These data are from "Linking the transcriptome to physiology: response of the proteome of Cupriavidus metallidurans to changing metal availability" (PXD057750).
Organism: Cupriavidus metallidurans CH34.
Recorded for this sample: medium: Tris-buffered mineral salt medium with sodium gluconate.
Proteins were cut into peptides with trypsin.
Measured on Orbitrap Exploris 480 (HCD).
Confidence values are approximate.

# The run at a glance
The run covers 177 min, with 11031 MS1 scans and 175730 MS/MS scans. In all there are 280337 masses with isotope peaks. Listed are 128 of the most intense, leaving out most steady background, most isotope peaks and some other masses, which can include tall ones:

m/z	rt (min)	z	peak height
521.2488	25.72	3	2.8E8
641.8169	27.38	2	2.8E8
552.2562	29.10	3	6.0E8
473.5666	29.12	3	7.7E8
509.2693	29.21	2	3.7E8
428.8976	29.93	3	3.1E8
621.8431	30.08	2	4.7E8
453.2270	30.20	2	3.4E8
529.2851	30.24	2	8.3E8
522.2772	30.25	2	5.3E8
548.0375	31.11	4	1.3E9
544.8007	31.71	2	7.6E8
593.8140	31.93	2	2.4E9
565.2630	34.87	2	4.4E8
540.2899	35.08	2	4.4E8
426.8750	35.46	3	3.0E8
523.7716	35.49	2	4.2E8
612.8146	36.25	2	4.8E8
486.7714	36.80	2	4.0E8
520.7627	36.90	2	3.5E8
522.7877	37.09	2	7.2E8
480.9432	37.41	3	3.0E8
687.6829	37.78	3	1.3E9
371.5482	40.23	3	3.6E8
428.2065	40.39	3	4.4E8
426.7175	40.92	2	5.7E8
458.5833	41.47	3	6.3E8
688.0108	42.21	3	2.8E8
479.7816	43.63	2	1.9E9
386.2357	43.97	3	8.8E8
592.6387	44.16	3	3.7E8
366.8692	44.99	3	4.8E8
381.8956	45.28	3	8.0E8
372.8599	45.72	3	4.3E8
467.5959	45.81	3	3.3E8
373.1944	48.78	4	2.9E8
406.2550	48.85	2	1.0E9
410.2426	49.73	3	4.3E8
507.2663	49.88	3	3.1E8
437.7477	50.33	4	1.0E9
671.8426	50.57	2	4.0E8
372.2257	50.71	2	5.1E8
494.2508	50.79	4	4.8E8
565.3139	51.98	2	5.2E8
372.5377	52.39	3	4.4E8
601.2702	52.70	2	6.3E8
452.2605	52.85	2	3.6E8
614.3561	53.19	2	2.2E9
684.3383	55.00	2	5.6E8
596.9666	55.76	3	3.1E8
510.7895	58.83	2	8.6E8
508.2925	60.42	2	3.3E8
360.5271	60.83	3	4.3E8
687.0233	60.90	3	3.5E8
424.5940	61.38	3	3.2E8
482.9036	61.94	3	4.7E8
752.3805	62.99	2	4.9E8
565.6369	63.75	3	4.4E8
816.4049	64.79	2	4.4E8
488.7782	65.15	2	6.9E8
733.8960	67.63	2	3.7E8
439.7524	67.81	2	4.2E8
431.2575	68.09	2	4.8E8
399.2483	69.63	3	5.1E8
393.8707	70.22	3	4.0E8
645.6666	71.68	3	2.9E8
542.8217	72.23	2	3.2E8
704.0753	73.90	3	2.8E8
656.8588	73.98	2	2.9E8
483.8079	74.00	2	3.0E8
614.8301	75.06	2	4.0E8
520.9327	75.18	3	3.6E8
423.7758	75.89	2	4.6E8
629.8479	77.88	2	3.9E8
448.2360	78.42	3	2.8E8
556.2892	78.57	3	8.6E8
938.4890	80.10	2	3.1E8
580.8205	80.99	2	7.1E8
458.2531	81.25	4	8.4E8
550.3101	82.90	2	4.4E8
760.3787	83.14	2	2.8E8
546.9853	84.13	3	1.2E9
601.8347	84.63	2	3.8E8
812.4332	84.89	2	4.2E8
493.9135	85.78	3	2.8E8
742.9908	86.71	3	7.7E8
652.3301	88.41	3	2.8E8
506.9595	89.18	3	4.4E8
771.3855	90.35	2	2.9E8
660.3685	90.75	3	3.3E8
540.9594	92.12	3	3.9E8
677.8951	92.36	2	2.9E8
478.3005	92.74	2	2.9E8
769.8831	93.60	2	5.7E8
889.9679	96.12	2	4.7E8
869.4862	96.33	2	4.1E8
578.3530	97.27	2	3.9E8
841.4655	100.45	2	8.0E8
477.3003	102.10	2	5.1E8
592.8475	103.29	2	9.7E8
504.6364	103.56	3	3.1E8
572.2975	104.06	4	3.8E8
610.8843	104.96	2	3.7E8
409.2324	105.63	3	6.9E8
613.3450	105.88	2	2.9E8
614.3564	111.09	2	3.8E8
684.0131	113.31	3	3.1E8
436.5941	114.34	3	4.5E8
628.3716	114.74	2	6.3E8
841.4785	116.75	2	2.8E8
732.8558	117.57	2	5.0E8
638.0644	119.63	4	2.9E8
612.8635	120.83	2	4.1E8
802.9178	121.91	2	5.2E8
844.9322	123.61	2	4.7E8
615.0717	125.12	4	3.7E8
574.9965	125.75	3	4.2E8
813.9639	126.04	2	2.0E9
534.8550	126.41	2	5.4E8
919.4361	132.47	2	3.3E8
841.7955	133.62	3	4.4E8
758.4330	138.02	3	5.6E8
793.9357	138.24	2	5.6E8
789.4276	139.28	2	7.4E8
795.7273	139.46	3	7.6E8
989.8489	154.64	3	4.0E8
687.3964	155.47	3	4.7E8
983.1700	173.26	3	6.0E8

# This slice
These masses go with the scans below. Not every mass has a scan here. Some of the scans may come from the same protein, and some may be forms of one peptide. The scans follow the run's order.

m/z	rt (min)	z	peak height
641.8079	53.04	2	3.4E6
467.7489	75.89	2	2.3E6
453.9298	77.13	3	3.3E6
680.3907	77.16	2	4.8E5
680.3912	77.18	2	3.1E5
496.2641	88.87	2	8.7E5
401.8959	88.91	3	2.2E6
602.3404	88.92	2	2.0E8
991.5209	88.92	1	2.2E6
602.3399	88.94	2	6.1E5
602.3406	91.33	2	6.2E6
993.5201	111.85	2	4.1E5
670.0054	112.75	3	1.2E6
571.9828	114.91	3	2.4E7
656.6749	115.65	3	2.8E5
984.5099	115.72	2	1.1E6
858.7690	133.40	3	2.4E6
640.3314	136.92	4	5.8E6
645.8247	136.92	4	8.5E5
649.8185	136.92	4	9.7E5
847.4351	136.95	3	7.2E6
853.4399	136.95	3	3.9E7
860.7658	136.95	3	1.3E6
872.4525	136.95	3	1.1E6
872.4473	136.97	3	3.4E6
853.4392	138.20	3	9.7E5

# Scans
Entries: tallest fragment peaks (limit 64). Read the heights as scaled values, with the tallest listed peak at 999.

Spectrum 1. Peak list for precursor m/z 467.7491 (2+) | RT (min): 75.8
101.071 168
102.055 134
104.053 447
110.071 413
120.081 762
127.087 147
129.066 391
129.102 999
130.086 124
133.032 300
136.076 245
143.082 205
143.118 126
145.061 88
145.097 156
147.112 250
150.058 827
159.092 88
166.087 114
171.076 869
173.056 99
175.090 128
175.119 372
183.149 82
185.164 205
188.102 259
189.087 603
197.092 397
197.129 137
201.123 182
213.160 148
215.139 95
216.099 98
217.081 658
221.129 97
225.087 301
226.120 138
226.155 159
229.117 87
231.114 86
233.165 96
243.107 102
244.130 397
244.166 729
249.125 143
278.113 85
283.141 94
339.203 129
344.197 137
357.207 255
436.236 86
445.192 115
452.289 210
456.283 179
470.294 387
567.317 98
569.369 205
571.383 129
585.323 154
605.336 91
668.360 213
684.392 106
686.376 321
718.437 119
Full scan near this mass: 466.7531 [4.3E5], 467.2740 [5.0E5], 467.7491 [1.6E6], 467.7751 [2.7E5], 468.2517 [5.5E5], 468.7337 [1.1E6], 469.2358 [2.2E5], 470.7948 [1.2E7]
Best hit: TDLDKLVM, confident
From: DNA-directed RNA polymerase subunit alpha (rpoA, Q1LI63)
Ion assignments: 150.058 = y1 | 249.125 = y2 | 605.336 = y5 | 217.081 = b2 | 445.192 = b4 | 686.376 = b6 | 231.114 = y2-H2O | 668.360 = b6-H2O | 189.087 = a2 | 456.283 = internal DKLV | 470.294 = internal LDKL | 104.053 = Imm-M

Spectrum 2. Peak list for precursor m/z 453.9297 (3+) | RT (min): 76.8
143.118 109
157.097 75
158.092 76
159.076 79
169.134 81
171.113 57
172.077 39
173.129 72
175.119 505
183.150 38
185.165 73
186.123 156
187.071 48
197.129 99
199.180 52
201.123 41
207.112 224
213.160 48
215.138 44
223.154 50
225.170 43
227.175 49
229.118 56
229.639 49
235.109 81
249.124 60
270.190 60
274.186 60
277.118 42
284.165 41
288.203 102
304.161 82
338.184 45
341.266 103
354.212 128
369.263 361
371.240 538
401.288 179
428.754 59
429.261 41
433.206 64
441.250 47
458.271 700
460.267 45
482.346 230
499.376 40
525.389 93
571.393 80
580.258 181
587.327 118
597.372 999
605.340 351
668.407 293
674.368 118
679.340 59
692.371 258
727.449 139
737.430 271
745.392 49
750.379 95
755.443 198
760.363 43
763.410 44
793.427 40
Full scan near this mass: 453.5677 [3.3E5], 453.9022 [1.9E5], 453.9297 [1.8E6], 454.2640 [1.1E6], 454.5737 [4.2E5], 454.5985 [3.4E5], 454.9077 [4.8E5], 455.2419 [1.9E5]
Best hit: RIVLDASFSPVR, confident
From: DNA-directed RNA polymerase subunit alpha (rpoA, Q1LI63)
Ion assignments: 175.119 = y1 | 274.186 = y2 | 371.240 = y3 | 186.123 = y3 2+ | 458.271 = y4 | 229.639 = y4 2+ | 605.340 = y5 | 692.371 = y6 | 763.410 = y7 | 270.190 = b2 | 369.263 = b3 | 482.346 = b4 | 597.372 = b5 | 668.407 = b6 | 755.443 = b7 | 158.092 = y1-NH3 | 354.212 = y3-NH3 | 441.250 = y4-NH3 | 587.327 = y5-H2O | 674.368 = y6-H2O | 745.392 = y7-H2O | 737.430 = b7-H2O | 341.266 = a3 | 727.449 = a7 | 159.076 = internal AS | 169.134 = internal PV-CO | 185.165 = internal IV-CO | 187.071 = internal DA | 197.129 = internal PV | 201.123 = internal LD-CO | 207.112 = internal SF-CO | 213.160 = internal IV | 229.118 = internal LD | 235.109 = internal SF

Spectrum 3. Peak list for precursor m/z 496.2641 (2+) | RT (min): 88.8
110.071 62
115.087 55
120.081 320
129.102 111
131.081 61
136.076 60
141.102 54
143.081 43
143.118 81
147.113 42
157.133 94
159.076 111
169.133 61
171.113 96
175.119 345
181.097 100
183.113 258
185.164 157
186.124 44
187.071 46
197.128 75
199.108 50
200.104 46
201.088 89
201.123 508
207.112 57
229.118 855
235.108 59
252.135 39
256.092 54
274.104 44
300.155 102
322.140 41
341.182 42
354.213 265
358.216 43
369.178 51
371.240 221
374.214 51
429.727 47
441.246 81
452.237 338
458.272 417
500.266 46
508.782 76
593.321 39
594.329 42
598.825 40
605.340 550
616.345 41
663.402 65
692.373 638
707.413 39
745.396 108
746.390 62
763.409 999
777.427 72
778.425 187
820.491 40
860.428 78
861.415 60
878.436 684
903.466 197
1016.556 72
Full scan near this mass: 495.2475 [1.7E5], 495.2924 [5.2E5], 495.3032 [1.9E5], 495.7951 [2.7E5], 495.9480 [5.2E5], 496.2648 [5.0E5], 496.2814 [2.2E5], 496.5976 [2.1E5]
Relative to scan 2, the neutral mass is about 368.25 Da lighter. The peaks in common include that scan's y1, y3, y4, y5, y6 and y7. Shifted by that mass: scan 2's b5 to 229.118 (b2 here), b6 to 300.155 (b3 here).
Best hit: LDASFSPVR, confident
From: DNA-directed RNA polymerase subunit alpha (rpoA, Q1LI63)
Ion assignments: 175.119 = y1 | 371.240 = y3 | 458.272 = y4 | 605.340 = y5 | 692.373 = y6 | 763.409 = y7 | 878.436 = y8 | 229.118 = b2 | 300.155 = b3 | 354.213 = y3-NH3 | 441.246 = y4-NH3 | 745.396 = y7-H2O | 746.390 = y7-NH3 | 860.428 = y8-H2O | 861.415 = y8-NH3 | 369.178 = b4-H2O | 201.123 = a2 | 131.081 = internal AS-CO | 159.076 = internal AS | 169.133 = internal PV-CO | 187.071 = internal DA | 197.128 = internal PV | 207.112 = internal SF-CO | 235.108 = internal SF | 256.092 = internal DAS-H2O | 274.104 = internal DAS | 322.140 = internal SFS | 120.081 = Imm-F

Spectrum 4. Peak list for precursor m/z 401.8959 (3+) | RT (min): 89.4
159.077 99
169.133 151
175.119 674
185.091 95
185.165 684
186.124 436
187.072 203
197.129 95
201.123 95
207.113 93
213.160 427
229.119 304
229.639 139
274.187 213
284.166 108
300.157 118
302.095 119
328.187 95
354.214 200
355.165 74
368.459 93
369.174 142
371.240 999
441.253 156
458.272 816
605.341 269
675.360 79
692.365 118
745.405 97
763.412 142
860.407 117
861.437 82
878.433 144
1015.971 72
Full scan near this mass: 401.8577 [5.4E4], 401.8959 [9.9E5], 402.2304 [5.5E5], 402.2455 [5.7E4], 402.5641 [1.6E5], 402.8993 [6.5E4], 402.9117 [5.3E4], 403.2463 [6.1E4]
Against scan 2, this peptide measures about 156.10 Da lighter. The peaks in common include scan 2's y2, y3, y3 2+, y4, y4 2+, y5, y6 and y7. Moved by the same mass: scan 2's b3 to 213.160 (b2 here).
Best hit: IVLDASFSPVR, confident
From: DNA-directed RNA polymerase subunit alpha (rpoA, Q1LI63)
Ion assignments: 175.119 = y1 | 274.187 = y2 | 371.240 = y3 | 186.124 = y3 2+ | 458.272 = y4 | 229.639 = y4 2+ | 605.341 = y5 | 692.365 = y6 | 763.412 = y7 | 878.433 = y8 | 213.160 = b2 | 354.214 = y3-NH3 | 745.405 = y7-H2O | 185.165 = a2 | 159.077 = internal AS | 169.133 = internal PV-CO | 185.091 = internal SP | 187.072 = internal DA | 197.129 = internal PV | 201.123 = internal LD-CO | 229.119 = internal LD | 300.157 = internal LDA | 328.187 = internal VLD

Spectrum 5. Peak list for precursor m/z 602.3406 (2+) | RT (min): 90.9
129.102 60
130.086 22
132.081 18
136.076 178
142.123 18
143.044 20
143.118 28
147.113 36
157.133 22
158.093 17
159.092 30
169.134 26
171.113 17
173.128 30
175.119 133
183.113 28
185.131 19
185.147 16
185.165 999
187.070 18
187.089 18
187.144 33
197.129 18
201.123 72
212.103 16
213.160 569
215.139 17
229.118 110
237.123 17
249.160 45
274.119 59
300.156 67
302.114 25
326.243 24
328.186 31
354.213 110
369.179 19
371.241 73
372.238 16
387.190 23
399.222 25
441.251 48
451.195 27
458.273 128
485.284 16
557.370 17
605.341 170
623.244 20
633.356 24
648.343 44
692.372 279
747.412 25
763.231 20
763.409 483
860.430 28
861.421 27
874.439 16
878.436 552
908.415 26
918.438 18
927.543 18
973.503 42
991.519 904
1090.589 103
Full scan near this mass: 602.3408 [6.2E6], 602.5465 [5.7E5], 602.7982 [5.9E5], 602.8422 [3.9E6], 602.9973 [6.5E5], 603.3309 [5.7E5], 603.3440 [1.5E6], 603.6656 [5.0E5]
The same neutral mass as scan 4, in a different charge state, but 2 min later. Shared peaks include that scan's b2, y1, y3, y4, y5, y6, y7 and y8.
Best hit: IVLDASFSPVR, confident
From: DNA-directed RNA polymerase subunit alpha (rpoA, Q1LI63)
Ion assignments: 175.119 = y1 | 371.241 = y3 | 458.273 = y4 | 605.341 = y5 | 692.372 = y6 | 763.409 = y7 | 878.436 = y8 | 991.519 = y9 | 1090.589 = y10 | 213.160 = b2 | 326.243 = b3 | 158.093 = y1-NH3 | 354.213 = y3-NH3 | 860.430 = y8-H2O | 973.503 = y9-H2O | 185.165 = a2 | 169.134 = internal PV-CO | 187.070 = internal DA | 197.129 = internal PV | 201.123 = internal LD-CO | 229.118 = internal LD | 300.156 = internal LDA | 328.186 = internal VLD | 387.190 = internal LDAS | 399.222 = internal VLDA

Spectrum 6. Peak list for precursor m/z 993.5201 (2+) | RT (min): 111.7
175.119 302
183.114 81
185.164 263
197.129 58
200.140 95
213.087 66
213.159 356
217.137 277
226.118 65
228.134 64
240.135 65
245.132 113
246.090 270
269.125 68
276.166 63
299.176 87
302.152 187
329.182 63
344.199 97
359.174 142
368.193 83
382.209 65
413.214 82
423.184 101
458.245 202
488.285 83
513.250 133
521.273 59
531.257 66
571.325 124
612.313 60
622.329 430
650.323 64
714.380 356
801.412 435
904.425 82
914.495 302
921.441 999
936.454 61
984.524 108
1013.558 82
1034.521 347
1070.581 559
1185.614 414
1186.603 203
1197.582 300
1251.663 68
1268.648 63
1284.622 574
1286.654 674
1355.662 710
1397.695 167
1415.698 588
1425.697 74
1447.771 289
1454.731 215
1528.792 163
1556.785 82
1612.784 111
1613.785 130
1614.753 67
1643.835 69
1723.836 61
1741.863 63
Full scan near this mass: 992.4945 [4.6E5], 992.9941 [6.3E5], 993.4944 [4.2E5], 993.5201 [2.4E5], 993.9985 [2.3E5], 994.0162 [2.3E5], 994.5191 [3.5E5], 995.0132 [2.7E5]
Best hit: LVMNIETDGVISPEEAIR, probable
From: DNA-directed RNA polymerase subunit alpha (rpoA, Q1LI63)
Ion assignments: 175.119 = y1 | 488.285 = y4 | 714.380 = y6 | 914.495 = y8 | 1013.558 = y9 | 1070.581 = y10 | 1286.654 = y12 | 1415.698 = y13 | 1528.792 = y14 | 213.159 = b2 | 344.199 = b3 | 458.245 = b4 | 571.325 = b5 | 801.412 = b7 | 1185.614 = b11 | 1268.648 = y12-H2O | 1397.695 = y13-H2O | 185.164 = a2 | 200.140 = internal NI-CO | 228.134 = internal NI | 246.090 = internal MN | 359.174 = internal MNI

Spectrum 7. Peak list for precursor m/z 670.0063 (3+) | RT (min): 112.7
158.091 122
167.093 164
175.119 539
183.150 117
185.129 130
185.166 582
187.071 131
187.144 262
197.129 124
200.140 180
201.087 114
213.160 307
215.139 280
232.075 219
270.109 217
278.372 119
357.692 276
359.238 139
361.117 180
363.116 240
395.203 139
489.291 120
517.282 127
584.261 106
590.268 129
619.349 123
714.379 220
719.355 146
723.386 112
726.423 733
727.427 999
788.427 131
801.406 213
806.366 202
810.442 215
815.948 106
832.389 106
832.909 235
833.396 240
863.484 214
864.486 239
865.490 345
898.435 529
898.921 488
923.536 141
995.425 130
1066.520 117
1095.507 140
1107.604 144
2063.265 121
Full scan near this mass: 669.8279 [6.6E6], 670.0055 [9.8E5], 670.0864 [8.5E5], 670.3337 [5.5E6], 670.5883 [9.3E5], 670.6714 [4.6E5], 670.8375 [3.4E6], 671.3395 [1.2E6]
Best hit: LVMNIETDGVISPEEAIR, carrying a sodium ion in place of a proton (+21.982 Da) at an undetermined site, possible
From: DNA-directed RNA polymerase subunit alpha (rpoA, Q1LI63), if the peptide is right
Ion assignments: 175.119 = y1 | 359.238 = y3 | 714.379 = y6 | 357.692 = y6 2+ | 832.909 = y15 2+ | 898.435 = y16 2+ | 213.160 = b2 | 158.091 = y1-NH3 | 185.166 = a2

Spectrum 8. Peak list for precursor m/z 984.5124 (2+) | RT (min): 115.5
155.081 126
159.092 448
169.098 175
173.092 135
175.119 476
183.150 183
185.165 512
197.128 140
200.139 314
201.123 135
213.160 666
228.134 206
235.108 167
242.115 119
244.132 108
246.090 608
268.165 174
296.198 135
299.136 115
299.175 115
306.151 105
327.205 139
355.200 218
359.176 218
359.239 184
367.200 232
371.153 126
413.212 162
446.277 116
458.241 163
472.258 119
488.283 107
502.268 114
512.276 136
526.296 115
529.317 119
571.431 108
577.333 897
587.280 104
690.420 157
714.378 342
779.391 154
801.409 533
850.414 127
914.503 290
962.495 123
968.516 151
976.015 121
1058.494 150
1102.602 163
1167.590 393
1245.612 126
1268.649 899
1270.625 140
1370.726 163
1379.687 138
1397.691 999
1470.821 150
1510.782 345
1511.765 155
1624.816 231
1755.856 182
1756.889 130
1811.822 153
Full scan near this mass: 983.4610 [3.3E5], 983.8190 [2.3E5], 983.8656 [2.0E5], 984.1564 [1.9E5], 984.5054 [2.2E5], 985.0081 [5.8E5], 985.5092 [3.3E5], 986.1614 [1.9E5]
Compared with scan 6, the neutral mass is about 18.02 Da lighter. Recurring here: scan 6's b2, b4, b7, y1, y4, y6 and y8. Moved by the same mass: that scan's y12 to 1268.649, y13 to 1397.691, y14 to 1510.782.
Best hit: LVMNIETD(-18.01)GVISPEEAIR, probable
From: DNA-directed RNA polymerase subunit alpha (rpoA, Q1LI63)
Ion assignments: 175.119 = y1 | 359.239 = y3 | 488.283 = y4 | 714.378 = y6 | 914.503 = y8 | 1268.649 = y12 | 1397.691 = y13 | 1510.782 = y14 | 1624.816 = y15 | 1755.856 = y16 | 213.160 = b2 | 458.241 = b4 | 801.409 = b7 | 1379.687 = y13-H2O | 185.165 = a2 | 200.139 = internal NI-CO | 201.123 = internal IS | 228.134 = internal NI | 246.090 = internal MN | 359.176 = internal MNI | 367.200 = internal D(-18.01)GVI

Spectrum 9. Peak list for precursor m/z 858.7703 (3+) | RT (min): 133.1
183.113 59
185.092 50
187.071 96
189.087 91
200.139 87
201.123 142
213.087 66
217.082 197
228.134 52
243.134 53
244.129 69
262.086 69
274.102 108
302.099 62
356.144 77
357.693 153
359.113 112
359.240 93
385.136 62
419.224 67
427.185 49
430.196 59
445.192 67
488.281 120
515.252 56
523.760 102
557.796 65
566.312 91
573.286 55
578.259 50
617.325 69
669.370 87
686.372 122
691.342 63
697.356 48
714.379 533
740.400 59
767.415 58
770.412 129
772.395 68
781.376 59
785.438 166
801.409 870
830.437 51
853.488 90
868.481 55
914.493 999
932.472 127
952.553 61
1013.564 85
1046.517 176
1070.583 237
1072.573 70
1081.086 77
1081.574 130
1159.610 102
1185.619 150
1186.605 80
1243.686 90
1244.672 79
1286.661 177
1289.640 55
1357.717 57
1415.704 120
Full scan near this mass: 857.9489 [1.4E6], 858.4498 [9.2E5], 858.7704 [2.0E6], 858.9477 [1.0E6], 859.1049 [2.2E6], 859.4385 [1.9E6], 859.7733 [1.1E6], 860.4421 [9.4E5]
Compared with scan 6, the neutral mass is about 588.26 Da heavier. Shared peaks include scan 6's y4, y6, y8, y9, y10, y12 and y13. Moved by the same mass: that scan's b3 to 932.472 (b8 here), b4 to 1046.517 (b9 here), b5 to 1159.610 (b10 here).
Best hit: TDLDKLVM(+15.99)NIETDGVISPEEAIR, confident
From: DNA-directed RNA polymerase subunit alpha (rpoA, Q1LI63)
Ion assignments: 359.240 = y3 | 488.281 = y4 | 617.325 = y5 | 714.379 = y6 | 357.693 = y6 2+ | 801.409 = y7 | 914.493 = y8 | 1013.564 = y9 | 1070.583 = y10 | 1185.619 = y11 | 1286.661 = y12 | 1415.704 = y13 | 217.082 = b2 | 445.192 = b4 | 573.286 = b5 | 686.372 = b6 | 785.438 = b7 | 932.472 = b8 | 1046.517 = b9 | 523.760 = b9 2+ | 1159.610 = b10 | 781.376 = b14 2+ | 697.356 = y6-NH3 | 427.185 = b4-H2O | 868.481 = b8-CH4SO | 515.252 = b9-NH3 2+ | 189.087 = a2 | 183.113 = internal IS-H2O | 185.092 = internal SP | 200.139 = internal NI-CO | 201.123 = internal IS | 228.134 = internal NI | 243.134 = internal IE | 244.129 = internal DK | 262.086 = internal M(+15.99)N | 274.102 = internal TDG | 356.144 = internal PEE
Probably co-isolated: DGEGVVTAADIELPHDVEIINPGHVIAHLSAGGK, 4+, precursor 858.45. Ions: 302.099 = b3 | 419.224 = y5 | 669.370 = y7 | 740.400 = y8 | 853.488 = y9 | 952.553 = y10 | 1243.686 = y13

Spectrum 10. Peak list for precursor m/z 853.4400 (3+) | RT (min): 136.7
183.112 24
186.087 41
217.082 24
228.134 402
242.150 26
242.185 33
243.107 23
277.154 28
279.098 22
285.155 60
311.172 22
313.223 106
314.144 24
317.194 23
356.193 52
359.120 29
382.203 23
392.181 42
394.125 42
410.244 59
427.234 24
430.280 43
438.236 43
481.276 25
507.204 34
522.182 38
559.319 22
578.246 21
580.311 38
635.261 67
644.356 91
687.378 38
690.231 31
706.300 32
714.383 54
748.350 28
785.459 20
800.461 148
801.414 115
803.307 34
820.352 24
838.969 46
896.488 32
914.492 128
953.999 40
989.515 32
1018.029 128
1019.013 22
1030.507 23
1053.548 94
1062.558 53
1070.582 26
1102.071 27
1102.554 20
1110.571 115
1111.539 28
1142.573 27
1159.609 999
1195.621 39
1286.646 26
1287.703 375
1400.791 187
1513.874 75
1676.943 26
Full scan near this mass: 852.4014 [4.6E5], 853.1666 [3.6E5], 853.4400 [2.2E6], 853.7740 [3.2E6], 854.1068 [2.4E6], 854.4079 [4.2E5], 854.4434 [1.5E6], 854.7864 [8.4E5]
Relative to scan 9, the neutral mass is about 15.99 Da lighter. Shared peaks include scan 9's b2, y6, y7, y8, y10 and y12. Shifted by that mass: scan 9's b9 to 1030.507.
Best hit: TDLDKLVMNIETDGVISPEEAIR, probable
From: DNA-directed RNA polymerase subunit alpha (rpoA, Q1LI63)
Ion assignments: 714.383 = y6 | 801.414 = y7 | 914.492 = y8 | 1070.582 = y10 | 1286.646 = y12 | 217.082 = b2 | 1030.507 = b9 | 896.488 = y8-H2O | 1053.548 = y10-NH3
Probably co-isolated: VAGLNAGADDYLIKPFDLQELAAR, 3+, precursor 854.12. Ions: 228.134 = b3 | 317.194 = y3 | 430.280 = y4 | 559.319 = y5 | 687.378 = y6 | 800.461 = y7 | 1062.558 = y9 | 1159.609 = y10 | 1287.703 = y11 | 1400.791 = y12 | 1513.874 = y13 | 1676.943 = y14

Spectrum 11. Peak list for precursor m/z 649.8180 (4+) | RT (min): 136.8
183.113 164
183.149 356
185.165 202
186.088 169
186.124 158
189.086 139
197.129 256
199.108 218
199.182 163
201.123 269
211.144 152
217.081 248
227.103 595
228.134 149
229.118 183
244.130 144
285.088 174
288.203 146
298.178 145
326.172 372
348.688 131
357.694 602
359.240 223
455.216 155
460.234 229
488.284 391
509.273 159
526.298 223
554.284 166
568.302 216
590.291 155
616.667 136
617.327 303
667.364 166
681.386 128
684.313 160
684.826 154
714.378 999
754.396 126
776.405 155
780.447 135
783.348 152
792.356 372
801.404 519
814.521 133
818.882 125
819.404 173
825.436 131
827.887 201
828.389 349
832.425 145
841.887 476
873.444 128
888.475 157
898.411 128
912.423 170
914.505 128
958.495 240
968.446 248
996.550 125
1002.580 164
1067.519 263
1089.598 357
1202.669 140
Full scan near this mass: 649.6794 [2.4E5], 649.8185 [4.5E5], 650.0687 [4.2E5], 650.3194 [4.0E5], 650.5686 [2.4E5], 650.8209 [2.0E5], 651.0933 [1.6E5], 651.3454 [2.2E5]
Best hit: TDLDKLVMNIETDGVISPEEAIR with a calcium ion in place of two protons (+37.947 Da) (unlocalised), possible
From: DNA-directed RNA polymerase subunit alpha (rpoA, Q1LI63), if the peptide is right
Ion assignments: 288.203 = y2 | 359.240 = y3 | 488.284 = y4 | 617.327 = y5 | 714.378 = y6 | 357.694 = y6 2+ | 801.404 = y7 | 914.505 = y8 | 217.081 = b2 | 792.356 = b14 2+ | 841.887 = b15 2+ | 348.688 = y6-H2O 2+ | 996.550 = y9-NH3 | 1067.519 = y19-H2O 2+ | 783.348 = b14-H2O 2+ | 189.086 = a2 | 298.178 = internal ISP

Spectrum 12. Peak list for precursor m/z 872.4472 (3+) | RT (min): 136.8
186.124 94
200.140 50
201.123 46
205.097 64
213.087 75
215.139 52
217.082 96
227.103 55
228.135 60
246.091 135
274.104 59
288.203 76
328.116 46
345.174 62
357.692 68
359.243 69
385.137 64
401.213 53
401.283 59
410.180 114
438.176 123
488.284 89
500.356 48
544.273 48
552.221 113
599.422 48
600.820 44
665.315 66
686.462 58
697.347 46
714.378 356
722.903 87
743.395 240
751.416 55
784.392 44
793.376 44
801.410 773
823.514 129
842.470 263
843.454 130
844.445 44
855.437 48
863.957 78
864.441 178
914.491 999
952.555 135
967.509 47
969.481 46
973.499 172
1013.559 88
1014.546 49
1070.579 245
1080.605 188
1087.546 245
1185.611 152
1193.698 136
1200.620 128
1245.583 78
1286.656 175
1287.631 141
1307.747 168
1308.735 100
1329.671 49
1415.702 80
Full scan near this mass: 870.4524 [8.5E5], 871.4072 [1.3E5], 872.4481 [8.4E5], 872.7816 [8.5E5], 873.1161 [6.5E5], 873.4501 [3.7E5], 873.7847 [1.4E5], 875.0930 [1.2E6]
Against scan 10, the neutral mass is about 57.02 Da heavier. The peaks in common include scan 10's b2, y6, y7, y8, y10 and y12. Moved by the same mass: that scan's b9 to 1087.546.
Best hit: TDLDK(+57.02)LVMNIETDGVISPEEAIR, likely
From: DNA-directed RNA polymerase subunit alpha (rpoA, Q1LI63), if the peptide is right
Ion assignments: 288.203 = y2 | 359.243 = y3 | 488.284 = y4 | 714.378 = y6 | 357.692 = y6 2+ | 801.410 = y7 | 401.213 = y7 2+ | 914.491 = y8 | 1013.559 = y9 | 1070.579 = y10 | 1185.611 = y11 | 1286.656 = y12 | 1415.702 = y13 | 217.082 = b2 | 743.395 = b6 | 842.470 = b7 | 973.499 = b8 | 1087.546 = b9 | 544.273 = b9 2+ | 1200.620 = b10 | 600.820 = b10 2+ | 1329.671 = b11 | 697.347 = y6-NH3 | 784.392 = y7-NH3 | 793.376 = b14-NH3 2+ | 200.140 = internal NI-CO | 201.123 = internal IS | 227.103 = internal PE | 228.135 = internal NI | 246.091 = internal MN | 274.104 = internal TDG

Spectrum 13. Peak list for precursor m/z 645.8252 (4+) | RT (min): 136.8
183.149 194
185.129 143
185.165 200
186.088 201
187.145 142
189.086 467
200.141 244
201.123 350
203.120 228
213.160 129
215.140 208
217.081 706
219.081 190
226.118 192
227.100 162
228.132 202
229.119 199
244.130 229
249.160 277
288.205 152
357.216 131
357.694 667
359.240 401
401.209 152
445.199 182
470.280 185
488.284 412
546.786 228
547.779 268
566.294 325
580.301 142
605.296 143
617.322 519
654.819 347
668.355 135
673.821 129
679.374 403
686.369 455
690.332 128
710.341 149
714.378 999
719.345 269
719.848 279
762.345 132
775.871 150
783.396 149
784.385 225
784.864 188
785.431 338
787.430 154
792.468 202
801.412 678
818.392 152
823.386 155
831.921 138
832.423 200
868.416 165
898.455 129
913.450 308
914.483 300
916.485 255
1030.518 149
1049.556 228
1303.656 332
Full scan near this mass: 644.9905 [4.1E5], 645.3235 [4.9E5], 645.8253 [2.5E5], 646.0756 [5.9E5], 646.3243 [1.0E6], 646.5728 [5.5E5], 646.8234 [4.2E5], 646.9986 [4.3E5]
Against scan 10, this peptide measures about 21.97 Da heavier. Shared peaks include that scan's b2, b9, y6, y7 and y8.
Best hit: TDLDKLVMNIETDGVISPEEAIR, carrying a sodium ion in place of a proton (+21.982 Da) at an undetermined site, probable
From: DNA-directed RNA polymerase subunit alpha (rpoA, Q1LI63)
Ion assignments: 288.205 = y2 | 359.240 = y3 | 488.284 = y4 | 617.322 = y5 | 714.378 = y6 | 357.694 = y6 2+ | 801.412 = y7 | 401.209 = y7 2+ | 914.483 = y8 | 654.819 = y12 2+ | 719.345 = y13 2+ | 217.081 = b2 | 445.199 = b4 | 686.369 = b6 | 785.431 = b7 | 916.485 = b8 | 1030.518 = b9 | 470.280 = y4-H2O | 783.396 = y7-H2O | 784.385 = y7-NH3 | 710.341 = y13-H2O 2+ | 668.355 = b6-H2O | 898.455 = b8-H2O | 189.086 = a2 | 185.129 = internal AI | 185.165 = internal LV-CO | 200.141 = internal NI-CO | 201.123 = internal IS | 213.160 = internal LV | 228.132 = internal NI | 229.119 = internal DL | 244.130 = internal DK | 357.216 = internal LDK | 719.848 = y13 2+ iso1

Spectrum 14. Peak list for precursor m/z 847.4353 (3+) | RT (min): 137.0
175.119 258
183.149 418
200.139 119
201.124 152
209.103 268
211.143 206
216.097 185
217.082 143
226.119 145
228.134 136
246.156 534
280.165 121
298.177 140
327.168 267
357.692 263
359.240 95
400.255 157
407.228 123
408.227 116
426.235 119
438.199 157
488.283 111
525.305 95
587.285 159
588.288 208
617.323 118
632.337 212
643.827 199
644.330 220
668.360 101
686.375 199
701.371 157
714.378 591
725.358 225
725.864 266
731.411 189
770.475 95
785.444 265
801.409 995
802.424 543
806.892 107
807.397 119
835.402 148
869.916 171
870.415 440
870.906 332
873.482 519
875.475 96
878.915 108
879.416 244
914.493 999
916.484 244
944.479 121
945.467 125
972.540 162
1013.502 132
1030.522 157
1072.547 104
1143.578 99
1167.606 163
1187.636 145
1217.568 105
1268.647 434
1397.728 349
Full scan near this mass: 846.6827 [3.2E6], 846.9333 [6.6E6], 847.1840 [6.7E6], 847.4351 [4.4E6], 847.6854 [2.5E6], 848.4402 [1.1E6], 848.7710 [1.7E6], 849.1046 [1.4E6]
Compared with scan 10, this peptide measures about 18.01 Da lighter. The peaks in common include scan 10's b2, b9, y6, y7 and y8. Shifted by that mass: scan 10's y12 to 1268.647.
Best hit: TDLDKLVMNIETD(-18.01)GVISPEEAIR, likely; or TDLDKLVMNIET(-18.01)DGVISPEEAIR, unlikely
From: DNA-directed RNA polymerase subunit alpha (rpoA, Q1LI63)
Ion assignments (best match): 175.119 = y1 | 359.240 = y3 | 488.283 = y4 | 617.323 = y5 | 714.378 = y6 | 357.692 = y6 2+ | 801.409 = y7 | 914.493 = y8 | 1167.606 = y11 | 1268.647 = y12 | 217.082 = b2 | 686.375 = b6 | 785.444 = b7 | 916.484 = b8 | 1030.522 = b9 | 869.916 = y16-NH3 2+ | 668.360 = b6-H2O | 1013.502 = b9-NH3 | 280.165 = internal ISP-H2O | 298.177 = internal ISP

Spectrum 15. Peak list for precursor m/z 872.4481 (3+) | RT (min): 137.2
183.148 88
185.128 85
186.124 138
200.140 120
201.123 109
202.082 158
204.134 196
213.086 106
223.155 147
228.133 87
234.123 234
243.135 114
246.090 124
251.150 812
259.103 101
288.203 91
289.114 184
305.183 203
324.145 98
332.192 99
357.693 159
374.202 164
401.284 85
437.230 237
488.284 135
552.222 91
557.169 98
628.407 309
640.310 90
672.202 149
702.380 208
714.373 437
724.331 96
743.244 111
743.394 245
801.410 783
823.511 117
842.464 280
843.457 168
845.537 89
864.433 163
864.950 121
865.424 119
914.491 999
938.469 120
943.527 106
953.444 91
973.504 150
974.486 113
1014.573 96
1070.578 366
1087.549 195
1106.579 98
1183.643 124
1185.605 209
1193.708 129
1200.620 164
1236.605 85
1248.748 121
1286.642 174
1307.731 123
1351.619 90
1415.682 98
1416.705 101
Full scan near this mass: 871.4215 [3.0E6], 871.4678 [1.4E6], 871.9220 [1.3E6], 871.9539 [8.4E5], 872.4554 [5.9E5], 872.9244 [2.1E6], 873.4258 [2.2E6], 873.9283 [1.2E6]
Relative to scan 10, this peptide measures about 57.02 Da heavier. The peaks in common include scan 10's y6, y7, y8, y10 and y12. Moved by the same mass: that scan's b9 to 1087.549.
Best hit: TDLDK(+57.02)LVMNIETDGVISPEEAIR, possible; or (+57.02)-TDLDKLVMNIETDGVISPEEAIR, unlikely
From: DNA-directed RNA polymerase subunit alpha (rpoA, Q1LI63), if the peptide is right
Ion assignments (best match): 288.203 = y2 | 488.284 = y4 | 714.373 = y6 | 357.693 = y6 2+ | 801.410 = y7 | 914.491 = y8 | 1070.578 = y10 | 1185.605 = y11 | 1286.642 = y12 | 1415.682 = y13 | 743.394 = b6 | 842.464 = b7 | 973.504 = b8 | 1087.549 = b9 | 1200.620 = b10

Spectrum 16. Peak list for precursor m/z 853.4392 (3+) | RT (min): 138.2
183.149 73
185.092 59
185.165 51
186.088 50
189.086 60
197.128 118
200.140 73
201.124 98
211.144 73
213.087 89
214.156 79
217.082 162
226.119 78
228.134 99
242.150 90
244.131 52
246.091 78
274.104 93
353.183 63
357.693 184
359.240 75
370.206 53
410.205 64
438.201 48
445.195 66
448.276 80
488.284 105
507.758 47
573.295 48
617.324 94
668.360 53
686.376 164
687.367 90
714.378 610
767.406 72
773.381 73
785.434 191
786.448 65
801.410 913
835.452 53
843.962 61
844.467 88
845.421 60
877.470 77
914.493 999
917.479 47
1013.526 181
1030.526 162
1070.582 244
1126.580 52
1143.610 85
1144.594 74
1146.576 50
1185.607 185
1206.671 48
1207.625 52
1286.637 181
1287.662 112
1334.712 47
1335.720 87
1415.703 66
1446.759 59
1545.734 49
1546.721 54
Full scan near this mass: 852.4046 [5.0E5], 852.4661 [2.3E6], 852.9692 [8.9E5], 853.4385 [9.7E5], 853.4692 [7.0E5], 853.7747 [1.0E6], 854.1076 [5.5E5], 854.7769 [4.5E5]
Same precursor as scan 10, but 2 min later. The peaks in common include scan 10's b2, b9, y6, y7, y8, y10 and y12.
Best hit: TDLDKLVMNIETDGVISPEEAIR, confident
From: DNA-directed RNA polymerase subunit alpha (rpoA, Q1LI63)
Ion assignments: 359.240 = y3 | 488.284 = y4 | 617.324 = y5 | 714.378 = y6 | 357.693 = y6 2+ | 801.410 = y7 | 914.493 = y8 | 1070.582 = y10 | 1185.607 = y11 | 1286.637 = y12 | 1415.703 = y13 | 217.082 = b2 | 445.195 = b4 | 573.295 = b5 | 686.376 = b6 | 785.434 = b7 | 1030.526 = b9 | 1143.610 = b10 | 1545.734 = b14 | 773.381 = b14 2+ | 668.360 = b6-H2O | 1126.580 = b10-NH3 | 189.086 = a2 | 185.092 = internal SP | 200.140 = internal NI-CO | 201.124 = internal IS | 228.134 = internal NI | 244.131 = internal DK | 246.091 = internal MN | 274.104 = internal TDG

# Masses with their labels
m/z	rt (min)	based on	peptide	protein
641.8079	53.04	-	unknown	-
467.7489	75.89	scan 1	TDLDKLVM	rpoA
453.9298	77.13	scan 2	RIVLDASFSPVR	rpoA
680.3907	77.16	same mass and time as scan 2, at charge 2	RIVLDASFSPVR	rpoA
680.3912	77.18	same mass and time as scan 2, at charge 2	RIVLDASFSPVR	rpoA
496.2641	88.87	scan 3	LDASFSPVR	rpoA
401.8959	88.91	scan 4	IVLDASFSPVR	rpoA
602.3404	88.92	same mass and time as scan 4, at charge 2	IVLDASFSPVR	rpoA
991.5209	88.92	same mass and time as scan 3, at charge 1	LDASFSPVR	rpoA
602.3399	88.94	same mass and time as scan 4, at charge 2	IVLDASFSPVR	rpoA
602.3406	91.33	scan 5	IVLDASFSPVR	rpoA
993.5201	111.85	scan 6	LVMNIETDGVISPEEAIR	rpoA
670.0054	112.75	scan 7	LVMNIETDGVISPEEAIR with a sodium ion in place of a proton (+21.982 Da); the site is not settled (only a guess)	rpoA, if the peptide is right
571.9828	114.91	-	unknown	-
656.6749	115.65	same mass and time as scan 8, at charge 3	LVMNIETD(-18.01)GVISPEEAIR	rpoA
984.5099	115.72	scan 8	LVMNIETD(-18.01)GVISPEEAIR	rpoA
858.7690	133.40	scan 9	TDLDKLVM(+15.99)NIETDGVISPEEAIR	rpoA
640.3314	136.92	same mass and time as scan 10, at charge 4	TDLDKLVMNIETDGVISPEEAIR	rpoA
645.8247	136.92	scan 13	TDLDKLVMNIETDGVISPEEAIR + a sodium ion in place of a proton (+21.982 Da) (site open)	rpoA
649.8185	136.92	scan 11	TDLDKLVMNIETDGVISPEEAIR + a calcium ion in place of two protons (+37.947 Da) (site open) (only a guess)	rpoA, if the peptide is right
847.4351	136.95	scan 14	TDLDKLVMNIETD(-18.01)GVISPEEAIR (site uncertain)	rpoA
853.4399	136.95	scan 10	TDLDKLVMNIETDGVISPEEAIR	rpoA
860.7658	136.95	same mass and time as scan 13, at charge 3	TDLDKLVMNIETDGVISPEEAIR and a sodium ion in place of a proton (+21.982 Da), position not fixed by the fragments	rpoA
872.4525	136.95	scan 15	TDLDK(+57.02)LVMNIETDGVISPEEAIR (uncertain)	rpoA, if the peptide is right
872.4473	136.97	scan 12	TDLDK(+57.02)LVMNIETDGVISPEEAIR (uncertain)	rpoA, if the peptide is right
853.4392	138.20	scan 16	TDLDKLVMNIETDGVISPEEAIR	rpoA

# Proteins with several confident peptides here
- Scans 1, 2, 3, 4, 5, 6, 8, 9, 10, 13, 14 and 16: 6 peptides of DNA-directed RNA polymerase subunit alpha (rpoA, Q1LI63). These scans cover residues 166-177 and 192-214 of its 326 residues. Scans 7, 11, 12 and 15 may belong here too.